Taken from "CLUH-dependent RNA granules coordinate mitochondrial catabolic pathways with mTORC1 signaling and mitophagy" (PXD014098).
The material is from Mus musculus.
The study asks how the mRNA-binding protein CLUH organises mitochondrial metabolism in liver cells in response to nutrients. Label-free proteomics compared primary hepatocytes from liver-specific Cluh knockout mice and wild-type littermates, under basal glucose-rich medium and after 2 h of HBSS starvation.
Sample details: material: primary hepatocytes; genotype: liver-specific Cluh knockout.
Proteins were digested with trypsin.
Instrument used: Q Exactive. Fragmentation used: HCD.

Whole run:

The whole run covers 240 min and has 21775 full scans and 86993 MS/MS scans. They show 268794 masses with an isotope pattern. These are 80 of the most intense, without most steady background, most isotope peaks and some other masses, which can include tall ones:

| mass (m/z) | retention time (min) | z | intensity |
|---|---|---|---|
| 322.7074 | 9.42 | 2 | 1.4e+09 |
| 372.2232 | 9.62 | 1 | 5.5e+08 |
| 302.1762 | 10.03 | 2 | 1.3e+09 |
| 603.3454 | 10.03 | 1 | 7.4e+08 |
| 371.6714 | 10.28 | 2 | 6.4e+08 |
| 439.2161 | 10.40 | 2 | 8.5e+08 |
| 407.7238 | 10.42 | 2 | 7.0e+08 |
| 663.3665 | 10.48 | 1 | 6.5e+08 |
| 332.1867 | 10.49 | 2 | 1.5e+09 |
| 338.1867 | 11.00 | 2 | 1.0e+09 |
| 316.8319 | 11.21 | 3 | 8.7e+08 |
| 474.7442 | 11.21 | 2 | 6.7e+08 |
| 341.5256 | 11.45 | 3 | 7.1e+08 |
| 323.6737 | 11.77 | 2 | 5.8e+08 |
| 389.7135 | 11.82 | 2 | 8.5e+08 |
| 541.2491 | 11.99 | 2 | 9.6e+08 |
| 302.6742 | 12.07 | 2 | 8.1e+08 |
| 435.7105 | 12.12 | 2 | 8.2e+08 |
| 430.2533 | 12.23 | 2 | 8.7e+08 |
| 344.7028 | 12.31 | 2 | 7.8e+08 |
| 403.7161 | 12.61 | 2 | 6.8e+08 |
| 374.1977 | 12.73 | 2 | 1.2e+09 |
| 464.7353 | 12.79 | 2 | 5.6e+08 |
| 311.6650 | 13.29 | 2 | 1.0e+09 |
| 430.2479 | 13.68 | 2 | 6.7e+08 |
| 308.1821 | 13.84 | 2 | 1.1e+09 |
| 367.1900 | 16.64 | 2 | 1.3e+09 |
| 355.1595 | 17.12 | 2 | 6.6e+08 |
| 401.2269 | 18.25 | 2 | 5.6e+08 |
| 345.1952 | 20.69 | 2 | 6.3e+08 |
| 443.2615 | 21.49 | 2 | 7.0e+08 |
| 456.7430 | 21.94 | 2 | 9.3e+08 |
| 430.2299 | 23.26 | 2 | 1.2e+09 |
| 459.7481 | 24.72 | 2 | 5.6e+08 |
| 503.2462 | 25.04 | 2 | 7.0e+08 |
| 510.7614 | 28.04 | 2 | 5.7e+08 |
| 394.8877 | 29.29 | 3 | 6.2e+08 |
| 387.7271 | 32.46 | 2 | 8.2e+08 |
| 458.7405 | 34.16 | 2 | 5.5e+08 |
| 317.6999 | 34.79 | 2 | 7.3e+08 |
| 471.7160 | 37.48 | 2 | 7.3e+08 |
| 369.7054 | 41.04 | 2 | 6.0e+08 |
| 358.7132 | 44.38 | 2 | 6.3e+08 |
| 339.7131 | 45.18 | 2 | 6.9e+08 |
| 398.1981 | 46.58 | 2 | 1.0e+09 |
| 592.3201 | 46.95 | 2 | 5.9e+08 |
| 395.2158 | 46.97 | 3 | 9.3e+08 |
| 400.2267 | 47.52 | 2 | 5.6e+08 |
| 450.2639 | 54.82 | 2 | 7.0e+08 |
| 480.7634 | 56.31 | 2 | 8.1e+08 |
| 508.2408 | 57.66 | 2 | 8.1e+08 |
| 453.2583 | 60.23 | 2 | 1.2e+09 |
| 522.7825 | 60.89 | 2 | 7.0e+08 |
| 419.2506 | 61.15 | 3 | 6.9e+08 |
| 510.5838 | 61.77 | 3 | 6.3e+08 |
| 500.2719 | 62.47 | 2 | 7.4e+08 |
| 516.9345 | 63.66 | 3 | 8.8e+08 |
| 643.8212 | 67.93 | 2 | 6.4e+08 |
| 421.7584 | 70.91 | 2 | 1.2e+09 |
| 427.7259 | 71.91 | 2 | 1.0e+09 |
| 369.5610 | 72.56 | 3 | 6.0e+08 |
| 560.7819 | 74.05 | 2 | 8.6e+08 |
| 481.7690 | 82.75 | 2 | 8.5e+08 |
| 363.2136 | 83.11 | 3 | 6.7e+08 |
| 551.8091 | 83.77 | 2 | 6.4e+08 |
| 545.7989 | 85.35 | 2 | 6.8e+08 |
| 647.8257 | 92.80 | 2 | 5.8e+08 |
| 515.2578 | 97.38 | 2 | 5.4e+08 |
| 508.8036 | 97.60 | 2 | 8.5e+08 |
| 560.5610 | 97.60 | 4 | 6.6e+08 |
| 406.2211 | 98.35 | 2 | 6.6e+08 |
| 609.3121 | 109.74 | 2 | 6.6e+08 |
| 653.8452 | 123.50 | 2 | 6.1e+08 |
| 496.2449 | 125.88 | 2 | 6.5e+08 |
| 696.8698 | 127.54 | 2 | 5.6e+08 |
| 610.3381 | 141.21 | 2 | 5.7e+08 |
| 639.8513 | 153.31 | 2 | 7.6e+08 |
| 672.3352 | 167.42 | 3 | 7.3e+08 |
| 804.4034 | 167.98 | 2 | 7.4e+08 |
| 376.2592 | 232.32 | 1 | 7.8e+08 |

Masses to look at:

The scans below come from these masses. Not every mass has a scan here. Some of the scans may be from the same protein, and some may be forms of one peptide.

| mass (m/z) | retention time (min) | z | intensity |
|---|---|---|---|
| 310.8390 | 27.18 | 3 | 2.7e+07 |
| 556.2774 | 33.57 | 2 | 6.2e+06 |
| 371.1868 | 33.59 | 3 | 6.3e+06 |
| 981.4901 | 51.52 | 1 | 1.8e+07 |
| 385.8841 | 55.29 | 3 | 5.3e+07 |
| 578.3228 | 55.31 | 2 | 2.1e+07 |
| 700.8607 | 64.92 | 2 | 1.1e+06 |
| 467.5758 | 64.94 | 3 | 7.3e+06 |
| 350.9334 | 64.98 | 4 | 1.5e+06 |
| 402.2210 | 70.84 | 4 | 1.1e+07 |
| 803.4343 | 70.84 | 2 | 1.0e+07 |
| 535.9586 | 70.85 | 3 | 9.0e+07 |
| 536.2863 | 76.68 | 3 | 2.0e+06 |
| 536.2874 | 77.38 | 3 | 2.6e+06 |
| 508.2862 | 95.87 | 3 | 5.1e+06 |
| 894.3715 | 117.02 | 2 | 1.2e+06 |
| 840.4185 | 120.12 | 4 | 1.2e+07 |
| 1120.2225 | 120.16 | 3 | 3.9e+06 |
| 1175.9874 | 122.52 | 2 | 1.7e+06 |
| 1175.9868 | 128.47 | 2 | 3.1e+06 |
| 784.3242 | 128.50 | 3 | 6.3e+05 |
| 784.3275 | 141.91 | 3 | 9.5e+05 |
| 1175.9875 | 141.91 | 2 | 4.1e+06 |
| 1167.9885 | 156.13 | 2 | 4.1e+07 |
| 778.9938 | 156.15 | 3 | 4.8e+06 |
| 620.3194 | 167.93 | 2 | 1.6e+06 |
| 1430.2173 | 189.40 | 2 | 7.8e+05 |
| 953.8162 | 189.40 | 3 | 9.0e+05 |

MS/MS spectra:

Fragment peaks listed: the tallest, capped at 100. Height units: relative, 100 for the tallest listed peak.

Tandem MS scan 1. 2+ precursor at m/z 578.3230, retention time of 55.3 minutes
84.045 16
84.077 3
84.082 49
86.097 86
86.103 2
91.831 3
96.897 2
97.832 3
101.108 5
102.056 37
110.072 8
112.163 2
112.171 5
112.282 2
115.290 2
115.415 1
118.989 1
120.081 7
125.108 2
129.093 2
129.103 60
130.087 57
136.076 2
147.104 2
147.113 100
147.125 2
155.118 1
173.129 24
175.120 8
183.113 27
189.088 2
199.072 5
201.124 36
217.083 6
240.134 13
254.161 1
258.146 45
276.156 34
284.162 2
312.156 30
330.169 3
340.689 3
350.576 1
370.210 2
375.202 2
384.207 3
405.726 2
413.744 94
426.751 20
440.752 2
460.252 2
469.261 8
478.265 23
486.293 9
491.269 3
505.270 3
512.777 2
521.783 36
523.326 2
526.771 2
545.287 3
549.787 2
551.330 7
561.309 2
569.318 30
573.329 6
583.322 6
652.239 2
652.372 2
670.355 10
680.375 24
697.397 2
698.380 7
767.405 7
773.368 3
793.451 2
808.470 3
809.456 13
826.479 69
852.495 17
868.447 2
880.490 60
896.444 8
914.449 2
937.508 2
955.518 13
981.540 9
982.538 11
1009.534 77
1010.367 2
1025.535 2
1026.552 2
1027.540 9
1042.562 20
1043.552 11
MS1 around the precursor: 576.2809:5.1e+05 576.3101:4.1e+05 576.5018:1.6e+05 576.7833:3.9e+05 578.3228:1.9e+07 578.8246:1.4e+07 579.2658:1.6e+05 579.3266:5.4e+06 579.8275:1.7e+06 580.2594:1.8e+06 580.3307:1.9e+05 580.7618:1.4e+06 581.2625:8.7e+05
Peaks accounted for: 84.05 (imm E-H2O), 84.08 (imm K-NH3), 86.10 (imm L/I), 101.11 (imm K), 102.06 (imm E), 129.10 (y1-H2O), 130.09 (y1-NH3), 147.11 (y1), 173.13 (a2), 183.11 (b2-H2O), 189.09 (internal SE-CO), 199.07 (internal SE-H2O), 201.12 (b2), 217.08 (internal SE), 254.16 (internal PR), 258.15 (y2-H2O), 276.16 (y2), 312.16 (b3-H2O), 330.17 (b3), 375.20 (b7-H2O++), 384.21 (b7++), 413.74 (y7++), 440.75 (b8++), 478.27 (y8++), 486.29 (y4), 505.27 (b9++), 512.78 (y9-H2O++), 521.78 (y9++), 551.33 (internal PRSPL), 569.32 (prec-H2O++), 573.33 (y5), 583.32 (b5), 670.36 (b6), 680.38 (internal PRSPLE), 767.41 (b7), 808.47 (y7-H2O), 809.46 (y7-NH3), 826.48 (y7), 852.50 (a8), 880.49 (b8), 937.51 (y8-H2O), 955.52 (y8), 981.54 (a9), 982.54 (a9 13C), 1009.53 (b9), 1025.54 (y9-NH3), 1042.56 (y9)
First choice: LSEPRSPLEK
Est. probability: 0.99

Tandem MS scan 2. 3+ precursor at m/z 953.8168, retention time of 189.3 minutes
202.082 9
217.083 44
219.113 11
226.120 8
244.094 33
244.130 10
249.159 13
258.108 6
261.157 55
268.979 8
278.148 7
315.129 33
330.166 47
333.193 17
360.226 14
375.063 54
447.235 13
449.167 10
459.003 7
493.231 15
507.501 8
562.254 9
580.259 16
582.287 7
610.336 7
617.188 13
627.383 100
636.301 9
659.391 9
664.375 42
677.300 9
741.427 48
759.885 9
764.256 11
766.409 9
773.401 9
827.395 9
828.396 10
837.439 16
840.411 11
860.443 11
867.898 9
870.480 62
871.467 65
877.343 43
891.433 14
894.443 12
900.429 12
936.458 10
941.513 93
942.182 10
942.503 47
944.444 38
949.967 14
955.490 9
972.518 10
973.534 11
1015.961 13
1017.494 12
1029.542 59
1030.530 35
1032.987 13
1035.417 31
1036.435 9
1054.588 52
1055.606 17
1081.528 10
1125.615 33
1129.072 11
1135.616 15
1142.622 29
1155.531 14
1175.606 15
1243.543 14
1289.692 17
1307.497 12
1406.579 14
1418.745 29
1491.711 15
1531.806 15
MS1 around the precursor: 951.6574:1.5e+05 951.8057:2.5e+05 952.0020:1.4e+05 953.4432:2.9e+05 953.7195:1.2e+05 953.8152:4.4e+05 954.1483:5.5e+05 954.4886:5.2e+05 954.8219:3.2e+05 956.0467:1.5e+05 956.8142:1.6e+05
Peaks accounted for: 217.08 (b2), 244.13 (y2-NH3), 261.16 (y2), 315.13 (internal NEA), 330.17 (b3), 360.23 (y3), 493.23 (b4), 562.25 (b5-H2O), 580.26 (b5), 627.38 (y6), 741.43 (y7), 870.48 (y8), 941.51 (y9), 1054.59 (y10), 1125.62 (y11), 1175.61 (y23-NH3++), 1491.71 (b14)
First choice: SELYSPLSGEVTEVNEALAENPGLVNK
Est. probability: 0.99

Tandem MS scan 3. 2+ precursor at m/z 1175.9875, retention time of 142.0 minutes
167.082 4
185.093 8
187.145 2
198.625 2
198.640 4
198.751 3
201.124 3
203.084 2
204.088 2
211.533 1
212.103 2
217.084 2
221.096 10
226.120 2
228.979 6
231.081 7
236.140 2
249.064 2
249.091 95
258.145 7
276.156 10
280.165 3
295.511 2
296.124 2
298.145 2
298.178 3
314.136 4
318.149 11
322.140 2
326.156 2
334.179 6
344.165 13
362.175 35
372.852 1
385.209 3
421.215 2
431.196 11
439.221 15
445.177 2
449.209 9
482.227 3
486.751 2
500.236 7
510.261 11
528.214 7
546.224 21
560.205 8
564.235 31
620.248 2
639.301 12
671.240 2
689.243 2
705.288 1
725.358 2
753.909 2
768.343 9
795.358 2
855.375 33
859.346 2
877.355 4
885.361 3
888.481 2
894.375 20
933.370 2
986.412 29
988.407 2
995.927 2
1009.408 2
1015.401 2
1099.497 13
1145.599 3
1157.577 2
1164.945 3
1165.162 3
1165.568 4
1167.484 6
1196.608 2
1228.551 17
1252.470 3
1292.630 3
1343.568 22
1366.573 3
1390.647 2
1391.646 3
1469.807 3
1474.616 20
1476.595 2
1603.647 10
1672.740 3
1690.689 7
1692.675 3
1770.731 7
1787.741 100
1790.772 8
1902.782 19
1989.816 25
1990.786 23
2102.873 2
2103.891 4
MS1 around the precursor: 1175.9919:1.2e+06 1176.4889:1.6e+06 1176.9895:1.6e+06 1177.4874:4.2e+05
Peaks accounted for: 185.09 (b2-CH4SO), 201.12 (internal LS), 217.08 (internal SE), 221.10 (a2), 231.08 (b2-H2O), 249.09 (b2), 258.15 (y2-H2O), 276.16 (y2), 296.12 (internal PSE-H2O), 298.18 (b3-CH4SO), 314.14 (internal PSE), 334.18 (a3), 344.17 (b3-H2O), 362.18 (b3), 385.21 (b4-CH4SO), 421.22 (y3-H2O), 431.20 (b4-H2O), 439.22 (y3), 445.18 (internal PSEM), 449.21 (b4), 500.24 (b5-CH4SO), 510.26 (y4), 546.22 (b5-H2O), 560.21 (internal PSEMD), 564.24 (b5), 639.30 (y5), 689.24 (internal PSEMDE), 768.34 (y6), 855.38 (y7), 859.35 (b8-H2O), 877.36 (b8), 885.36 (y15-H2O++), 894.38 (y15++), 986.41 (y8), 1099.50 (y9), 1167.48 (prec-NH3++), 1228.55 (y10), 1252.47 (b11), 1343.57 (y11), 1474.62 (y12), 1603.65 (y13), 1690.69 (y14), 1770.73 (y15-NH3), 1787.74 (y15), 1902.78 (y16), 1989.82 (y17), 2102.87 (y18), 2103.89 (y18 13C)
First choice: M(+15.99)TLSDPSEMDELMSEEAYEK
Est. probability: 0.99

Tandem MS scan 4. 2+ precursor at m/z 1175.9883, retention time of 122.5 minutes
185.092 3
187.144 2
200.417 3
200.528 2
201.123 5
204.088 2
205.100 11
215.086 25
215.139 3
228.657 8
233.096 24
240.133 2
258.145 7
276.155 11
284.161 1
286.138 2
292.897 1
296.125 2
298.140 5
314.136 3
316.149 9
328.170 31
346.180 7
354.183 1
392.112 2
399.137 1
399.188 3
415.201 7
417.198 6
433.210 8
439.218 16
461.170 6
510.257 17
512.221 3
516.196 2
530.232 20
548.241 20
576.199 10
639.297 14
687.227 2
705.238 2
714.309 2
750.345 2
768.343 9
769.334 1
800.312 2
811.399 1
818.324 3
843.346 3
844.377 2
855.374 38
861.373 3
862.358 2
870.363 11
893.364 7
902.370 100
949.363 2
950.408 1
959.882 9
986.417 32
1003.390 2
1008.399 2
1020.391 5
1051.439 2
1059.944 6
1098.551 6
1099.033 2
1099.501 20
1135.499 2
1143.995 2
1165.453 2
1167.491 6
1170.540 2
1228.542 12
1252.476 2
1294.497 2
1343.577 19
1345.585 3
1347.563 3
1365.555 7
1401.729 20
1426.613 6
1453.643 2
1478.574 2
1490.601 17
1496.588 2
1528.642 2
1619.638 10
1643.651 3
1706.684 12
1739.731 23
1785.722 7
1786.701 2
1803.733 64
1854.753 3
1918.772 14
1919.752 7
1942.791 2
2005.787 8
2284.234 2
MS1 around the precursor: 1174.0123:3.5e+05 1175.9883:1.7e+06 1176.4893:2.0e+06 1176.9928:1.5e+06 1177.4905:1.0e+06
The same precursor as scan 3, but 20 min earlier. A modification may sit on another residue here, which would move the fragments between the two sites. Shared peaks include scan 3's y4, y5, y6, y7, y8, y9, y10 and y11.
Peaks accounted for: 185.09 (internal PS), 187.14 (internal TL-CO), 201.12 (internal LS), 205.10 (a2), 215.09 (b2-H2O), 215.14 (internal TL), 233.10 (b2), 258.15 (y2-H2O), 276.16 (y2), 296.13 (internal PSE-H2O), 298.14 (internal LSD-H2O), 314.14 (internal PSE), 316.15 (internal LSD), 328.17 (b3-H2O), 346.18 (b3), 392.11 (internal EM(+15.99)D), 415.20 (b4-H2O), 417.20 (internal TLSD), 433.21 (b4), 439.22 (y3), 461.17 (internal PSEM(+15.99)), 510.26 (y4), 530.23 (b5-H2O), 548.24 (b5), 576.20 (internal PSEM(+15.99)D), 639.30 (y5), 705.24 (internal PSEM(+15.99)DE), 714.31 (b7-H2O), 768.34 (y6), 843.35 (b8-H2O), 855.37 (y7), 861.37 (b8), 893.36 (y15-H2O++), 902.37 (y15++), 959.88 (y16++), 986.42 (y8), 1003.39 (y17++), 1008.40 (b9), 1051.44 (y18-NH3++), 1059.94 (y18++), 1099.50 (y9), 1228.54 (y10), 1252.48 (b11), 1343.58 (y11), 1347.56 (b12-H2O), 1365.56 (b12), 1426.61 (y12-CH4SO), 1478.57 (b13-H2O), 1490.60 (y12), 1496.59 (b13), 1619.64 (y13), 1706.68 (y14), 1739.73 (y15-CH4SO), 1785.72 (y15-H2O), 1786.70 (y15-NH3), 1803.73 (y15), 1854.75 (y16-CH4SO), 1918.77 (y16), 2005.79 (y17)
First choice: MTLSDPSEM(+15.99)DELMSEEAYEK
Est. probability: 0.99

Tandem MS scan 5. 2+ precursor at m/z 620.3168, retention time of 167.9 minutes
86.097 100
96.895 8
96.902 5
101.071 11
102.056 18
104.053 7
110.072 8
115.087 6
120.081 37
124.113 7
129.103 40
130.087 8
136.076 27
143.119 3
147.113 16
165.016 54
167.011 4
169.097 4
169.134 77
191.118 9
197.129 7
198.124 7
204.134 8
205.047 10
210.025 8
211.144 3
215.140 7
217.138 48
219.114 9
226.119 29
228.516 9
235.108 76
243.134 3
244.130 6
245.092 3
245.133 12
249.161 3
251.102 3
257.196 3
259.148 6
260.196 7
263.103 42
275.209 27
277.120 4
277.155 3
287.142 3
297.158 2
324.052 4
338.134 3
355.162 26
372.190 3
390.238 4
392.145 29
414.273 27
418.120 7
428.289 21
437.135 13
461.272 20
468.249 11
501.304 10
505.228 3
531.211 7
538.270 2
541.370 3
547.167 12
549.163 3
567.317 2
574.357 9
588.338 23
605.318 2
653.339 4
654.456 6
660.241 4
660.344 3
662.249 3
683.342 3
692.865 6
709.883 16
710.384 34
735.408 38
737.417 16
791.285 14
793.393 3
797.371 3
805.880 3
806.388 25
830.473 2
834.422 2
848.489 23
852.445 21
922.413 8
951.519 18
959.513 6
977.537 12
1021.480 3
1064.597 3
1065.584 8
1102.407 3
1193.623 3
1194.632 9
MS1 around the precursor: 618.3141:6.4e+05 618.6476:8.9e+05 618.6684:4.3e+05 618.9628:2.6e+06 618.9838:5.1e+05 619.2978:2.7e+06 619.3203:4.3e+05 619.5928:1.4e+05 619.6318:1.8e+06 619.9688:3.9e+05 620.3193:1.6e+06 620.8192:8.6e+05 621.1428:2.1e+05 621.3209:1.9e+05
Peaks accounted for: 86.10 (imm L/I), 120.08 (imm F), 129.10 (y1-H2O), 130.09 (y1-NH3), 147.11 (y1), 204.13 (y2), 235.11 (a2), 245.09 (b2-H2O), 263.10 (b2), 392.15 (b3), 414.27 (y4), 501.30 (y5), 505.23 (b4), 588.34 (y6), 735.41 (y7), 830.47 (y8-H2O), 848.49 (y8), 959.51 (y9-H2O), 977.54 (y9)
First choice: DFQ(+0.98)LFSSPLGK
Est. probability: 0.99

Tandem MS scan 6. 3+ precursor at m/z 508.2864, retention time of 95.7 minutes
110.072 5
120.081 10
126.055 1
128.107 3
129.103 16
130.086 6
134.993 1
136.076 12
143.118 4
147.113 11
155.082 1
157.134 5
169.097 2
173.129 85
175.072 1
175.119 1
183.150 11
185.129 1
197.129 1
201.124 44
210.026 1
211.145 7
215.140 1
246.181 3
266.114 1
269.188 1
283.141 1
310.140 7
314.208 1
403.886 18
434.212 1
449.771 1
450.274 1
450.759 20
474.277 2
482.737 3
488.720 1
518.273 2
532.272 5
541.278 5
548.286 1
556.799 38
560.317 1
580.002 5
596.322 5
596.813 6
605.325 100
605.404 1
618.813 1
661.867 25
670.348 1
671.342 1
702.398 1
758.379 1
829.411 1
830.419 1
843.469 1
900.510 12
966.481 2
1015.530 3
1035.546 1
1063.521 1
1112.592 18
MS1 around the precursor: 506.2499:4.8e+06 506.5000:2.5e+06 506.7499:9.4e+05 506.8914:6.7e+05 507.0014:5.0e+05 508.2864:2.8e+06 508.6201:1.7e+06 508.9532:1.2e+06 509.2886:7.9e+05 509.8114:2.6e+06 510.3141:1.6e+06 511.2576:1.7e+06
Peaks accounted for: 129.10 (y1-H2O), 130.09 (y1-NH3), 147.11 (y1), 155.08 (internal GP), 157.13 (internal LA-CO), 173.13 (a2), 183.15 (internal LP-CO), 185.13 (internal LA), 201.12 (b2), 211.15 (internal LP), 246.18 (y2), 310.14 (internal PPD), 314.21 (b3), 403.89 (y11+++), 450.76 (y8++), 548.29 (y10-NH3++), 556.80 (y10++), 596.32 (y11-H2O++), 596.81 (y11-NH3++), 605.33 (y11++), 661.87 (y12++), 702.40 (y13-H2O++), 900.51 (y8), 1015.53 (y9), 1112.59 (y10)
First choice: TVLPPDGPRLAC(+57.02)VK
Est. probability: 0.99

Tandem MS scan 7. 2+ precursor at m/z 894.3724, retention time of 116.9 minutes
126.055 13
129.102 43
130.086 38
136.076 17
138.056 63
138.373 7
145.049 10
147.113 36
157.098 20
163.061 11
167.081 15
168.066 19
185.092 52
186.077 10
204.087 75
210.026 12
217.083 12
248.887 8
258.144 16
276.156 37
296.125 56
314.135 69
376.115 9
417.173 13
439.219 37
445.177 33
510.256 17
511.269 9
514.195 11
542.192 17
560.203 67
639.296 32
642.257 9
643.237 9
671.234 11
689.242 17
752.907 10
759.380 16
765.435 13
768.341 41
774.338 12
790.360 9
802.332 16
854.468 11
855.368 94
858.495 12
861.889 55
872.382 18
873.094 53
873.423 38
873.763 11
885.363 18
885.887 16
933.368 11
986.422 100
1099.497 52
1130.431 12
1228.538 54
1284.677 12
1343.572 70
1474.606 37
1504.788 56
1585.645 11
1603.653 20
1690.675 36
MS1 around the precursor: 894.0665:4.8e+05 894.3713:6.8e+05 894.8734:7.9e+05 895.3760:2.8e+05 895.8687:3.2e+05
Against scan 3, this peptide measures about 563.23 Da lighter. Recurring here: scan 3's y7, y8, y9, y10, y11, y12, y13 and y14. Moved by the same mass: that scan's b11 to 689.24 (b6 here).
Peaks accounted for: 129.10 (y1-H2O), 130.09 (y1-NH3), 136.08 (imm Y), 147.11 (y1), 157.10 (a2), 167.08 (b2-H2O), 185.09 (b2), 217.08 (internal SE), 258.14 (y2-H2O), 276.16 (y2), 296.13 (b3-H2O), 314.14 (b3), 376.12 (internal EMD), 439.22 (y3), 445.18 (b4), 510.26 (y4), 542.19 (b5-H2O), 560.20 (b5), 639.30 (y5), 671.23 (b6-H2O), 689.24 (b6), 768.34 (y6), 774.34 (a7), 802.33 (b7), 855.37 (y7), 885.36 (prec-H2O++), 933.37 (b8), 986.42 (y8), 1099.50 (y9), 1228.54 (y10), 1343.57 (y11), 1474.61 (y12), 1585.65 (y13-H2O), 1603.65 (y13), 1690.68 (y14)
First choice: PSEMDELMSEEAYEK
Est. probability: 0.99

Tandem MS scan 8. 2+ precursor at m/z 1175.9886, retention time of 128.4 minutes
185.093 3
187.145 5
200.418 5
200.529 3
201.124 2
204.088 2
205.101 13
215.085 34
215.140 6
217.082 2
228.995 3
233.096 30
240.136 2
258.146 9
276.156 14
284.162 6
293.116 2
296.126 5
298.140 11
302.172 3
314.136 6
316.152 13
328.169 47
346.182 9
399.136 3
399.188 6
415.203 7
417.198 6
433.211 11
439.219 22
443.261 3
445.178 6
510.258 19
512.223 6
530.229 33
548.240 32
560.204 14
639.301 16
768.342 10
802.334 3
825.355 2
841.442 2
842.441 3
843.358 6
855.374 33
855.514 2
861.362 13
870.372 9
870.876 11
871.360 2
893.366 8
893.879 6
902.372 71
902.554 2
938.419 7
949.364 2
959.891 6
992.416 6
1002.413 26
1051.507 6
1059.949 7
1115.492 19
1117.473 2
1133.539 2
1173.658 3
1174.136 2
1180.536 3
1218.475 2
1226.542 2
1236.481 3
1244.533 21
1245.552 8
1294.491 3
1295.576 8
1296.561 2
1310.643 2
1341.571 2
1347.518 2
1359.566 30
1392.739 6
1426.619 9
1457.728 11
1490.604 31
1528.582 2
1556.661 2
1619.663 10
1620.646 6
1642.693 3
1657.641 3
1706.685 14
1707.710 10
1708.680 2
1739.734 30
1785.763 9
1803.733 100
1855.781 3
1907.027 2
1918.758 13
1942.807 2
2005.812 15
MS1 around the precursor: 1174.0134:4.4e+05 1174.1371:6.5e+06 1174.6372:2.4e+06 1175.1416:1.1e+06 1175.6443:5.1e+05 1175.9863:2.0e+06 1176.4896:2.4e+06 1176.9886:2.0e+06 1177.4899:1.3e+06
The same precursor as scan 4, but 6 min later. A modification may sit on another residue here, which would move the fragments between the two sites. The peaks in common include that scan's y13, y14, y15, y15++, y16, y16++, y17 and y18++.
Peaks accounted for: 185.09 (internal PS), 187.15 (internal TL-CO), 201.12 (internal LS), 205.10 (a2), 215.09 (b2-H2O), 215.14 (internal TL), 217.08 (internal SE), 233.10 (b2), 258.15 (y2-H2O), 276.16 (y2), 284.16 (internal TLS-H2O), 293.12 (internal YE), 296.13 (internal PSE-H2O), 298.14 (internal LSD-H2O), 302.17 (internal TLS), 314.14 (internal PSE), 316.15 (internal LSD), 328.17 (b3-H2O), 346.18 (b3), 415.20 (b4-H2O), 417.20 (internal TLSD), 433.21 (b4), 439.22 (y3), 445.18 (internal PSEM), 510.26 (y4), 530.23 (b5-H2O), 548.24 (b5), 560.20 (internal PSEMD), 639.30 (y5), 768.34 (y6), 843.36 (b8-H2O), 855.37 (y7), 861.36 (b8), 870.37 (y15-CH4SO++), 870.88 (y15-CH4SO++ 13C), 893.37 (y15-H2O++), 902.37 (y15++), 938.42 (y8-CH4SO), 959.89 (y16++), 992.42 (b9), 1002.41 (y8), 1059.95 (y18++), 1115.49 (y9), 1180.54 (y10-CH4SO), 1218.48 (b11-H2O), 1226.54 (y10-H2O), 1236.48 (b11), 1244.53 (y10), 1295.58 (y11-CH4SO), 1341.57 (y11-H2O), 1359.57 (y11), 1490.60 (y12), 1619.66 (y13), 1642.69 (y14-CH4SO), 1706.69 (y14), 1739.73 (y15-CH4SO), 1803.73 (y15), 1918.76 (y16), 2005.81 (y17)
First choice: MTLSDPSEMDELM(+15.99)SEEAYEK
Est. probability: 0.99

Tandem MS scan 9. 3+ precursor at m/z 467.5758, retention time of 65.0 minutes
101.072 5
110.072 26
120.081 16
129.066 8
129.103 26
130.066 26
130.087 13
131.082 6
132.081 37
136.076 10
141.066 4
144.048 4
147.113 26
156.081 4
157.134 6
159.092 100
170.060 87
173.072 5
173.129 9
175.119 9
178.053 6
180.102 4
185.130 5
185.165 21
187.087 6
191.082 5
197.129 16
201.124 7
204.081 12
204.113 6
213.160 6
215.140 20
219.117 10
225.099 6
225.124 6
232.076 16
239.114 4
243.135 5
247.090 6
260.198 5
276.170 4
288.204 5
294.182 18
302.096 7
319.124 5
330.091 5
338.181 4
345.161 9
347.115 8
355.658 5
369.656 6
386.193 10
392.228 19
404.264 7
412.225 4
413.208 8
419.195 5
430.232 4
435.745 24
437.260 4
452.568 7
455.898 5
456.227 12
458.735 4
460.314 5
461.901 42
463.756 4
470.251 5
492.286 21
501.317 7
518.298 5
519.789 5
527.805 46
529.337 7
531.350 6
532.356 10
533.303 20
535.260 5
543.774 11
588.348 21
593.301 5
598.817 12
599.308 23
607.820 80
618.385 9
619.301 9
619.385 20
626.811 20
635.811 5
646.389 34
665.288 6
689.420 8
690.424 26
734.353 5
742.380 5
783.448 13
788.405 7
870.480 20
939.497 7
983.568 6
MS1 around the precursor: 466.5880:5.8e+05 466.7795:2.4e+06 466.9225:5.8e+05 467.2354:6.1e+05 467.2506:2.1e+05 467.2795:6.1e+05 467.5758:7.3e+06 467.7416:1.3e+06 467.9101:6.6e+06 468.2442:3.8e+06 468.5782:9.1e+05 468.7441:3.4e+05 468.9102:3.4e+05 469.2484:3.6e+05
Peaks accounted for: 110.07 (imm H), 129.10 (y1-H2O), 130.09 (y1-NH3), 147.11 (y1), 157.13 (internal AL-CO), 159.09 (imm W), 173.13 (internal LS-CO), 185.13 (internal AL), 201.12 (internal LS), 204.08 (internal C(+57.02)A-CO), 215.14 (internal LE-CO), 225.10 (internal SH), 225.12 (internal LE-H2O), 232.08 (internal C(+57.02)A), 243.14 (internal LE), 319.12 (a2), 338.18 (internal LSH), 345.16 (internal C(+57.02)AL), 347.12 (b2), 392.23 (y6++), 404.26 (y3), 435.75 (y7++), 461.90 (prec-NH3+++), 492.29 (y8++), 527.81 (y9++), 533.30 (y4), 598.82 (y10-H2O++), 599.31 (y10-NH3++), 607.82 (y10++), 646.39 (y5), 783.45 (y6), 870.48 (y7), 983.57 (y8)
First choice: WC(+57.02)ALSHLERTK
Est. probability: 0.99

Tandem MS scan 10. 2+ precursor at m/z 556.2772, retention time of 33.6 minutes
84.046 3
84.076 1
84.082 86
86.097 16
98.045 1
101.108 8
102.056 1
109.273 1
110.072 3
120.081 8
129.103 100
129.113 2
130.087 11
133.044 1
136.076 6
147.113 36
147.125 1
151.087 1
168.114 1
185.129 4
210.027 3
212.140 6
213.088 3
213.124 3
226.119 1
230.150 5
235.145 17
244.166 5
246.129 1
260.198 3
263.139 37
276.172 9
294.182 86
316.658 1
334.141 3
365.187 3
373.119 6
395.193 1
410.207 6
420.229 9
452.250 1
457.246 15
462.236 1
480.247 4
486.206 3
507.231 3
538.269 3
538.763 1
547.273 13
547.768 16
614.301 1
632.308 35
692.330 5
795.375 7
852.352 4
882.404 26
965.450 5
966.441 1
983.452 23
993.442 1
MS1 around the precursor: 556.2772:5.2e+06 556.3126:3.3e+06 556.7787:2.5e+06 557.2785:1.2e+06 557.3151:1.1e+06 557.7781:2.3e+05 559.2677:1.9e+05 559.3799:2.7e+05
Peaks accounted for: 84.08 (imm K-NH3), 86.10 (imm L/I), 101.11 (a1), 129.10 (y1-H2O), 130.09 (y1-NH3), 133.04 (imm C(cam)), 136.08 (imm Y), 147.11 (y1), 212.14 (b2-H2O), 213.12 (b2-NH3), 230.15 (b2), 260.20 (y2), 316.66 (y5++), 373.12 (internal PDC(+57.02)), 420.23 (y3), 452.25 (a4), 462.24 (b4-H2O), 480.25 (b4), 486.21 (internal PDC(+57.02)I), 547.27 (prec-H2O++), 547.77 (prec-NH3++), 614.30 (y5-H2O), 632.31 (y5), 692.33 (b6), 795.38 (y6), 852.35 (b7), 882.40 (y7), 965.45 (b8), 983.45 (y8)
First choice: KTSYPDC(+57.02)IK
Est. probability: 0.99

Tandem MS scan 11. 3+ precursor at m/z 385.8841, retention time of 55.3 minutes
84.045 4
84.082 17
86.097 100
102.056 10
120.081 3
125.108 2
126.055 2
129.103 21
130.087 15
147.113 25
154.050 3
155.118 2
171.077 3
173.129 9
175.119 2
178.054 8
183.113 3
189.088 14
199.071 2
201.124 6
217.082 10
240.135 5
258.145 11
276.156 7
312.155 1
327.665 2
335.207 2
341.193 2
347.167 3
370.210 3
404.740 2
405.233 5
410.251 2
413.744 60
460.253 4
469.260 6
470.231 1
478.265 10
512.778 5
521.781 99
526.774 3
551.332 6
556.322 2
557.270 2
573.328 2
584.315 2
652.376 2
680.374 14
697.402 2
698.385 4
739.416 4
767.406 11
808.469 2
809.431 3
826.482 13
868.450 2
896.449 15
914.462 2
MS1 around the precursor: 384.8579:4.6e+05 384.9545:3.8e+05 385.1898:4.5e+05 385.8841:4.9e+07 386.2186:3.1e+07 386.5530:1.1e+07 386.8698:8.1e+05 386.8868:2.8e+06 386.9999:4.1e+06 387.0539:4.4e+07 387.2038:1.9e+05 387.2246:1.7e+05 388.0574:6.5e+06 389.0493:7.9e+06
The same neutral mass as scan 1, in a different charge state and at about the same time. Recurring here: that scan's b7, y1, y2, y5, y7, y7++, y8++ and y9++.
Peaks accounted for: 84.05 (imm E-H2O), 84.08 (imm K-NH3), 86.10 (imm L/I), 102.06 (imm E), 129.10 (y1-H2O), 130.09 (y1-NH3), 147.11 (y1), 173.13 (a2), 183.11 (b2-H2O), 189.09 (internal SE-CO), 199.07 (internal SE-H2O), 201.12 (b2), 217.08 (internal SE), 258.15 (y2-H2O), 276.16 (y2), 312.16 (b3-H2O), 341.19 (internal PRS), 404.74 (y7-H2O++), 405.23 (y7-NH3++), 413.74 (y7++), 478.27 (y8++), 512.78 (y9-H2O++), 521.78 (y9++), 551.33 (internal PRSPL), 573.33 (y5), 680.37 (internal PRSPLE), 739.42 (a7), 767.41 (b7), 808.47 (y7-H2O), 826.48 (y7)
First choice: LSEPRSPLEK
Est. probability: 0.99

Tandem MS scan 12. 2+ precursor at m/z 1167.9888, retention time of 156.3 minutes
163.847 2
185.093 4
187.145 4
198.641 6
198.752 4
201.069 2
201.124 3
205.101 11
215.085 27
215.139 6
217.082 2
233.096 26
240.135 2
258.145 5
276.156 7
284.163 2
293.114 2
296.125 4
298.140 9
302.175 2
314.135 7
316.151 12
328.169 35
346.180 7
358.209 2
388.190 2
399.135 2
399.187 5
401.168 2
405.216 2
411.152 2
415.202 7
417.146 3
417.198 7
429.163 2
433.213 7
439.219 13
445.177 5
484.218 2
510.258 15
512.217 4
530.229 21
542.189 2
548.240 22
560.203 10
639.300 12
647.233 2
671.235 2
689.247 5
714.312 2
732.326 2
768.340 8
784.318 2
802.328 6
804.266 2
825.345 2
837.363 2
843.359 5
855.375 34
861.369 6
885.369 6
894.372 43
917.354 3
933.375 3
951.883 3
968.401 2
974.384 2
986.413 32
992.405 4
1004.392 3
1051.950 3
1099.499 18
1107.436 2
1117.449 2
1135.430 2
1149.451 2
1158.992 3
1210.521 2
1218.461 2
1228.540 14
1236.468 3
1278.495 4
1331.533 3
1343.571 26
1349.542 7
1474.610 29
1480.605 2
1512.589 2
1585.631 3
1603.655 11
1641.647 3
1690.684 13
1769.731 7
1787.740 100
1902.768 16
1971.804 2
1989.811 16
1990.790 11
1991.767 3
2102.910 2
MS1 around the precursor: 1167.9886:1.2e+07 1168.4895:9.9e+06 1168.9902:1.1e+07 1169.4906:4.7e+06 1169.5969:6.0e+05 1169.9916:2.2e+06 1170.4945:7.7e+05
Relative to scan 3, this peptide measures about 16.00 Da lighter. The peaks in common include scan 3's y11, y12, y13, y14, y15, y15++, y16 and y17. Shifted by that mass: scan 3's b2 to 233.10, b3 to 346.18, b4 to 433.21, b5 to 548.24, b8 to 861.37.
Peaks accounted for: 185.09 (internal PS), 187.15 (internal TL-CO), 201.12 (internal LS), 205.10 (a2), 215.09 (b2-H2O), 215.14 (internal TL), 217.08 (internal SE), 233.10 (b2), 258.15 (y2-H2O), 276.16 (y2), 293.11 (internal YE), 296.13 (internal PSE-H2O), 298.14 (internal LSD-H2O), 314.14 (internal PSE), 316.15 (internal LSD), 328.17 (b3-H2O), 346.18 (b3), 405.22 (a4), 415.20 (b4-H2O), 417.20 (internal TLSD), 429.16 (internal DPSE), 433.21 (b4), 439.22 (y3), 445.18 (internal PSEM), 510.26 (y4), 530.23 (b5-H2O), 548.24 (b5), 560.20 (internal PSEMD), 639.30 (y5), 689.25 (internal PSEMDE), 714.31 (b7-H2O), 732.33 (b7), 768.34 (y6), 802.33 (y13++), 837.36 (y7-H2O), 843.36 (b8-H2O), 855.38 (y7), 861.37 (b8), 885.37 (y15-H2O++), 894.37 (y15++), 951.88 (y16++), 968.40 (y8-H2O), 986.41 (y8), 992.41 (b9), 1051.95 (y18++), 1099.50 (y9), 1107.44 (b10), 1158.99 (prec-H2O++), 1218.46 (b11-H2O), 1228.54 (y10), 1236.47 (b11), 1343.57 (y11), 1474.61 (y12), 1480.61 (b13), 1585.63 (y13-H2O), 1603.66 (y13), 1690.68 (y14), 1769.73 (y15-H2O), 1787.74 (y15), 1902.77 (y16), 1971.80 (y17-H2O), 1989.81 (y17)
First choice: MTLSDPSEMDELMSEEAYEK
Est. probability: 0.99

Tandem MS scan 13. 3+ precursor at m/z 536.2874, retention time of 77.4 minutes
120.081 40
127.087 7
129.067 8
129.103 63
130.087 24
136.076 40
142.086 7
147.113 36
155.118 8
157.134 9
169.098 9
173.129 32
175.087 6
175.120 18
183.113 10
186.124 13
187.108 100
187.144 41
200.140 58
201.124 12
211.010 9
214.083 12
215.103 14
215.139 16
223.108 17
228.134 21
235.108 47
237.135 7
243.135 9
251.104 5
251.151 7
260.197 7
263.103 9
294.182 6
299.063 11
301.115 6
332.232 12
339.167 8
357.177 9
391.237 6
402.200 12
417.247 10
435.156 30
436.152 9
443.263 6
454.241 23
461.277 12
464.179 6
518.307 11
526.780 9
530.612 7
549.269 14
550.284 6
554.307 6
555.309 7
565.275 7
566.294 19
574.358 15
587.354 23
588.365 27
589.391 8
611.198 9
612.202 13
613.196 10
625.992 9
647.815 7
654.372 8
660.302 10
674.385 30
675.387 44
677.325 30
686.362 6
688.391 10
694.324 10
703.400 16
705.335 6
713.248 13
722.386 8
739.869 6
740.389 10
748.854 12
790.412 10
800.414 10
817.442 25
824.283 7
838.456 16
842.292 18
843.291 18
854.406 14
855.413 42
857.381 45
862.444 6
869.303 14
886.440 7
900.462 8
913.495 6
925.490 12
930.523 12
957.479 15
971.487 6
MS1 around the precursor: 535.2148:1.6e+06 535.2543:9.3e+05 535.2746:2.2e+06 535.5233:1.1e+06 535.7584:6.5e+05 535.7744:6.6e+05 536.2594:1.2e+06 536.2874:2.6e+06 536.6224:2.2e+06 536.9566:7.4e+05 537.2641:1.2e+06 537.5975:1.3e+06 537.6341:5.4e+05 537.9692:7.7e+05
Peaks accounted for: 120.08 (imm F), 129.10 (y1-H2O), 130.09 (y1-NH3), 147.11 (y1), 169.10 (b2-NH3), 186.12 (b2), 332.23 (y3), 339.17 (b6++), 357.18 (internal LNQ(+0.98)), 402.20 (b4), 443.26 (y4-H2O), 461.28 (y4), 530.61 (prec-NH3+++), 549.27 (b5), 565.28 (b10-NH3++), 574.36 (y5), 660.30 (b6-NH3), 677.33 (b6), 703.40 (y6), 790.41 (b7), 800.41 (y7-NH3), 817.44 (y7), 886.44 (b8-H2O), 913.50 (y8-NH3), 930.52 (y8)
First choice: KGTDFQLNQ(+0.98)LEGKK
Est. probability: 0.99

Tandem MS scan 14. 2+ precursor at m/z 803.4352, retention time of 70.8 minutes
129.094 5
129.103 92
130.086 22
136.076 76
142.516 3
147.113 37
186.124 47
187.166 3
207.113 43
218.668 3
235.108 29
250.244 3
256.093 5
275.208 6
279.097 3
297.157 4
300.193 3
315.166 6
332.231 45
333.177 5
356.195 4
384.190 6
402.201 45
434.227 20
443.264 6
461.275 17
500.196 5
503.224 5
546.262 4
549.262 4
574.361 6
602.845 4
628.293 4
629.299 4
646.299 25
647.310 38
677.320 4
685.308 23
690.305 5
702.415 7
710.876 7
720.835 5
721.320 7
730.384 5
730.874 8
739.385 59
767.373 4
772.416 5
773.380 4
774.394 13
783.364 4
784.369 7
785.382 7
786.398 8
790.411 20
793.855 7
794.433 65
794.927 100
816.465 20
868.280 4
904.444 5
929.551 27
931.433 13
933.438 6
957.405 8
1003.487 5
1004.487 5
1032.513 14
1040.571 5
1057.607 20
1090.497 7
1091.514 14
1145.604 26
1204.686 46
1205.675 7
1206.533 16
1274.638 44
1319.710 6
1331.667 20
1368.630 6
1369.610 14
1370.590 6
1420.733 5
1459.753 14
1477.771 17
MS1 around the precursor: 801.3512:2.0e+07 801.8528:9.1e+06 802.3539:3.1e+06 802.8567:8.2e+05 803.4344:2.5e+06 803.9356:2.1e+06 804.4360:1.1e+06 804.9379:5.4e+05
Against scan 13, this peptide measures about 0.98 Da lighter. Recurring here: scan 13's b4, b5, b6, b7, y1, y3, y4 and y5. Shifted by that mass: that scan's y6 to 702.42, y7 to 816.47, y8 to 929.55.
Peaks accounted for: 129.10 (y1-H2O), 130.09 (y1-NH3), 147.11 (y1), 186.12 (b2), 275.21 (y2), 297.16 (internal EGK-H2O), 315.17 (internal EGK), 332.23 (y3), 356.20 (internal QLN), 384.19 (b4-H2O), 402.20 (b4), 443.26 (y4-H2O), 461.28 (y4), 549.26 (b5), 574.36 (y5), 602.85 (y10++), 629.30 (b11-NH3++), 677.32 (b6), 702.42 (y6), 710.88 (y12++), 730.38 (b13++), 730.87 (y13-NH3++), 739.39 (y13++), 773.38 (b7-NH3), 790.41 (b7), 794.43 (prec-H2O++), 794.93 (prec-NH3++), 816.47 (y7), 904.44 (b8), 929.55 (y8), 1032.51 (b9), 1040.57 (y9-NH3), 1057.61 (y9), 1145.60 (b10), 1204.69 (y10), 1274.64 (b11), 1319.71 (y11), 1331.67 (b12), 1420.73 (y12), 1459.75 (b13), 1477.77 (y13)
First choice: KGTDFQLNQLEGKK
Est. probability: 0.99

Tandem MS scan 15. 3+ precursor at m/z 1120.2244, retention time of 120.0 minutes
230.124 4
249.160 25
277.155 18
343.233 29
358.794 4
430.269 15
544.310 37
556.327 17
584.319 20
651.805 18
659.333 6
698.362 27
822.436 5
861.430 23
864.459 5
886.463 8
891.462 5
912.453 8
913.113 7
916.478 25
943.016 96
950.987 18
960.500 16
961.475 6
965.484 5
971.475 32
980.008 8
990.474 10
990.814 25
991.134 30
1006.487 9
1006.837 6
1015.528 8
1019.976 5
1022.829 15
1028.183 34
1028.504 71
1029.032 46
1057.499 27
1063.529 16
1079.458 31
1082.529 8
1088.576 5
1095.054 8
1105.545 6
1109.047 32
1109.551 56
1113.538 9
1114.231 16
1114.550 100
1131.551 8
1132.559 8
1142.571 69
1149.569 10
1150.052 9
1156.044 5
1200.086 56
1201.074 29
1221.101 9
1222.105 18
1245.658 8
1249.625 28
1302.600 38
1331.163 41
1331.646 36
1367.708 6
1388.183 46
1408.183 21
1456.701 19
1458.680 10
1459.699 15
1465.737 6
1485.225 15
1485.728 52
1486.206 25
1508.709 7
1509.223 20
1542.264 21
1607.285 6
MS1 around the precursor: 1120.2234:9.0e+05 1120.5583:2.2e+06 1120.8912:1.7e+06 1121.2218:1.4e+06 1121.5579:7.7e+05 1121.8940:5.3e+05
Peaks accounted for: 249.16 (a2), 277.16 (b2), 343.23 (y3), 430.27 (y4), 544.31 (y5), 556.33 (a5), 584.32 (b5), 651.81 (y12++), 659.33 (y6), 698.36 (b6), 822.44 (b14++), 861.43 (b7), 886.46 (b15++), 916.48 (y9), 950.99 (b16++), 960.50 (b8), 990.47 (y27+++), 990.81 (y27+++ 13C), 1028.50 (y10-NH3), 1029.03 (b18++), 1057.50 (y19++), 1082.53 (y29+++), 1105.55 (y20-NH3++), 1109.05 (b19++), 1109.55 (b19++ 13C), 1114.23 (prec-H2O+++), 1114.55 (prec-NH3+++), 1132.56 (b10), 1142.57 (y11), 1149.57 (y21++), 1200.09 (y22++), 1222.11 (b21++), 1245.66 (b11), 1249.63 (y23++), 1302.60 (y12), 1331.16 (y24++), 1388.18 (y25++), 1408.18 (b25++), 1456.70 (y26++), 1458.68 (y14), 1485.23 (y27++), 1508.71 (b27++), 1509.22 (b27++ 13C)
First choice: LYLGHNYVTAIRNQQEGVC(+57.02)PEGSIDNSPVK
Est. probability: 0.99

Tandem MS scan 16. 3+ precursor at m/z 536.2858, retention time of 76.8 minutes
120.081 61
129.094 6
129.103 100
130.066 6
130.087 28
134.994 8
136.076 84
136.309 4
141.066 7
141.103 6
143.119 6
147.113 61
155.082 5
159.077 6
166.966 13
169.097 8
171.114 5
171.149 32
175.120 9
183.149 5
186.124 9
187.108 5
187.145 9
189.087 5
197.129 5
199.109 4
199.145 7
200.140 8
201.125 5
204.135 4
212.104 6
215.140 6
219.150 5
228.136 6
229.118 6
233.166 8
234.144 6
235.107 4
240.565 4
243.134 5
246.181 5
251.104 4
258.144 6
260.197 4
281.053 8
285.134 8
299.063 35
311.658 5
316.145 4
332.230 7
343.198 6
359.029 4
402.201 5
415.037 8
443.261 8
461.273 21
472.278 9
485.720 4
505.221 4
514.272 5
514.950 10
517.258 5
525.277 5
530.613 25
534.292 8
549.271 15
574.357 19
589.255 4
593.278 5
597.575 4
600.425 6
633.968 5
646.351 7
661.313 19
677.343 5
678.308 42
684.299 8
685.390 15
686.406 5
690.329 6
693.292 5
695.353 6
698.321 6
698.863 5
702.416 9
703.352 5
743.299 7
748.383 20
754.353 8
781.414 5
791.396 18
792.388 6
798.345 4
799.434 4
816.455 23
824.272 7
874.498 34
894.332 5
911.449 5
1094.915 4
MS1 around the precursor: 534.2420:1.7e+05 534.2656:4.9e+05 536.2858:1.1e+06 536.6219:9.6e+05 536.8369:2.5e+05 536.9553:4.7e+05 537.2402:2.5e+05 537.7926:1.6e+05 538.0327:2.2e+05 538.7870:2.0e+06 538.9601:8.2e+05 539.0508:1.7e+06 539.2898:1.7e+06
Same precursor as scan 13. A modification may sit on another residue here, which would move the fragments between the two sites. Recurring here: scan 13's b2, b4, b5, y1, y3, y4 and y5.
Peaks accounted for: 120.08 (imm F), 129.10 (y1-H2O), 130.09 (y1-NH3), 147.11 (y1), 169.10 (b2-NH3), 186.12 (b2), 332.23 (y3), 343.20 (y6-NH3++), 402.20 (b4), 443.26 (y4-H2O), 461.27 (y4), 530.61 (prec-NH3+++), 549.27 (b5), 574.36 (y5), 678.31 (b6), 685.39 (y6-NH3), 702.42 (y6), 791.40 (b7), 799.43 (y7-NH3), 816.46 (y7)
First choice: KGTDFQ(+0.98)LNQLEGKK
Est. probability: 0.99

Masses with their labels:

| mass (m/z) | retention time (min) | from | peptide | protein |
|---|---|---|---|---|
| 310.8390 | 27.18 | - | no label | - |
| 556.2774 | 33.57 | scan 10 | KTSYPDC(+57.02)IK | Tf |
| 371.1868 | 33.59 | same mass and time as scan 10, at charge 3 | KTSYPDC(+57.02)IK | Tf |
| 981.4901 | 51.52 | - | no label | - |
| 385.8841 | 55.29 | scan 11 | LSEPRSPLEK | Tf |
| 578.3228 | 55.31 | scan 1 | LSEPRSPLEK | Tf |
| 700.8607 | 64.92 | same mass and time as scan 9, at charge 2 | WC(+57.02)ALSHLERTK | Tf |
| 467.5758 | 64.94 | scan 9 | WC(+57.02)ALSHLERTK | Tf |
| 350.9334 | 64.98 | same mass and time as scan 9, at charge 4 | WC(+57.02)ALSHLERTK | Tf |
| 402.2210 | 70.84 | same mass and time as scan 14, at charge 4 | KGTDFQLNQLEGKK | Tf |
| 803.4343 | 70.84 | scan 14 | KGTDFQLNQLEGKK | Tf |
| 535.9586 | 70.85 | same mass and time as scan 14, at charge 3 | KGTDFQLNQLEGKK | Tf |
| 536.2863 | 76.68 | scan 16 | KGTDFQ(+0.98)LNQLEGKK | Tf |
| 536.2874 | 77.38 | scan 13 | KGTDFQLNQ(+0.98)LEGKK | Tf |
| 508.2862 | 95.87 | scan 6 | TVLPPDGPRLAC(+57.02)VK | Tf |
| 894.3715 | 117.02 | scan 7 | PSEMDELMSEEAYEK | Gcsh |
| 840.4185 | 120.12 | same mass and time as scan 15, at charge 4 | LYLGHNYVTAIRNQQEGVC(+57.02)PEGSIDNSPVK | Tf |
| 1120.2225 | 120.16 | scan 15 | LYLGHNYVTAIRNQQEGVC(+57.02)PEGSIDNSPVK | Tf |
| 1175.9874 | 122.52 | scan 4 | MTLSDPSEM(+15.99)DELMSEEAYEK | Gcsh |
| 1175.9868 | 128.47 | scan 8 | MTLSDPSEMDELM(+15.99)SEEAYEK | Gcsh |
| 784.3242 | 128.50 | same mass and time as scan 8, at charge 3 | MTLSDPSEMDELM(+15.99)SEEAYEK | Gcsh |
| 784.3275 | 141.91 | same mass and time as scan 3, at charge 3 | M(+15.99)TLSDPSEMDELMSEEAYEK | Gcsh |
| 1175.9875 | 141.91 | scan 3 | M(+15.99)TLSDPSEMDELMSEEAYEK | Gcsh |
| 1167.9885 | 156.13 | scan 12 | MTLSDPSEMDELMSEEAYEK | Gcsh |
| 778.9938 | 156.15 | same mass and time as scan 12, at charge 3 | MTLSDPSEMDELMSEEAYEK | Gcsh |
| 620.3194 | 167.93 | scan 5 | DFQ(+0.98)LFSSPLGK | Tf |
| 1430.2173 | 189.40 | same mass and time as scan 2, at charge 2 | SELYSPLSGEVTEVNEALAENPGLVNK | Gcsh |
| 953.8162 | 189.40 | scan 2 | SELYSPLSGEVTEVNEALAENPGLVNK | Gcsh |

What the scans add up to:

- Scans 1, 5, 6, 9, 10, 11, 13, 14, 15 and 16: 7 peptides of Serotransferrin (Tf, Q921I1). These scans cover residues 47-69, 122-135, 158-167, 300-310 and 332-372 of its 697 residues.
- Scans 2, 3, 4, 7, 8 and 12: 3 peptides of Glycine cleavage system H protein, mitochondrial (Gcsh, Q91WK5). These scans cover residues 107-133 and 144-163 of its 170 residues.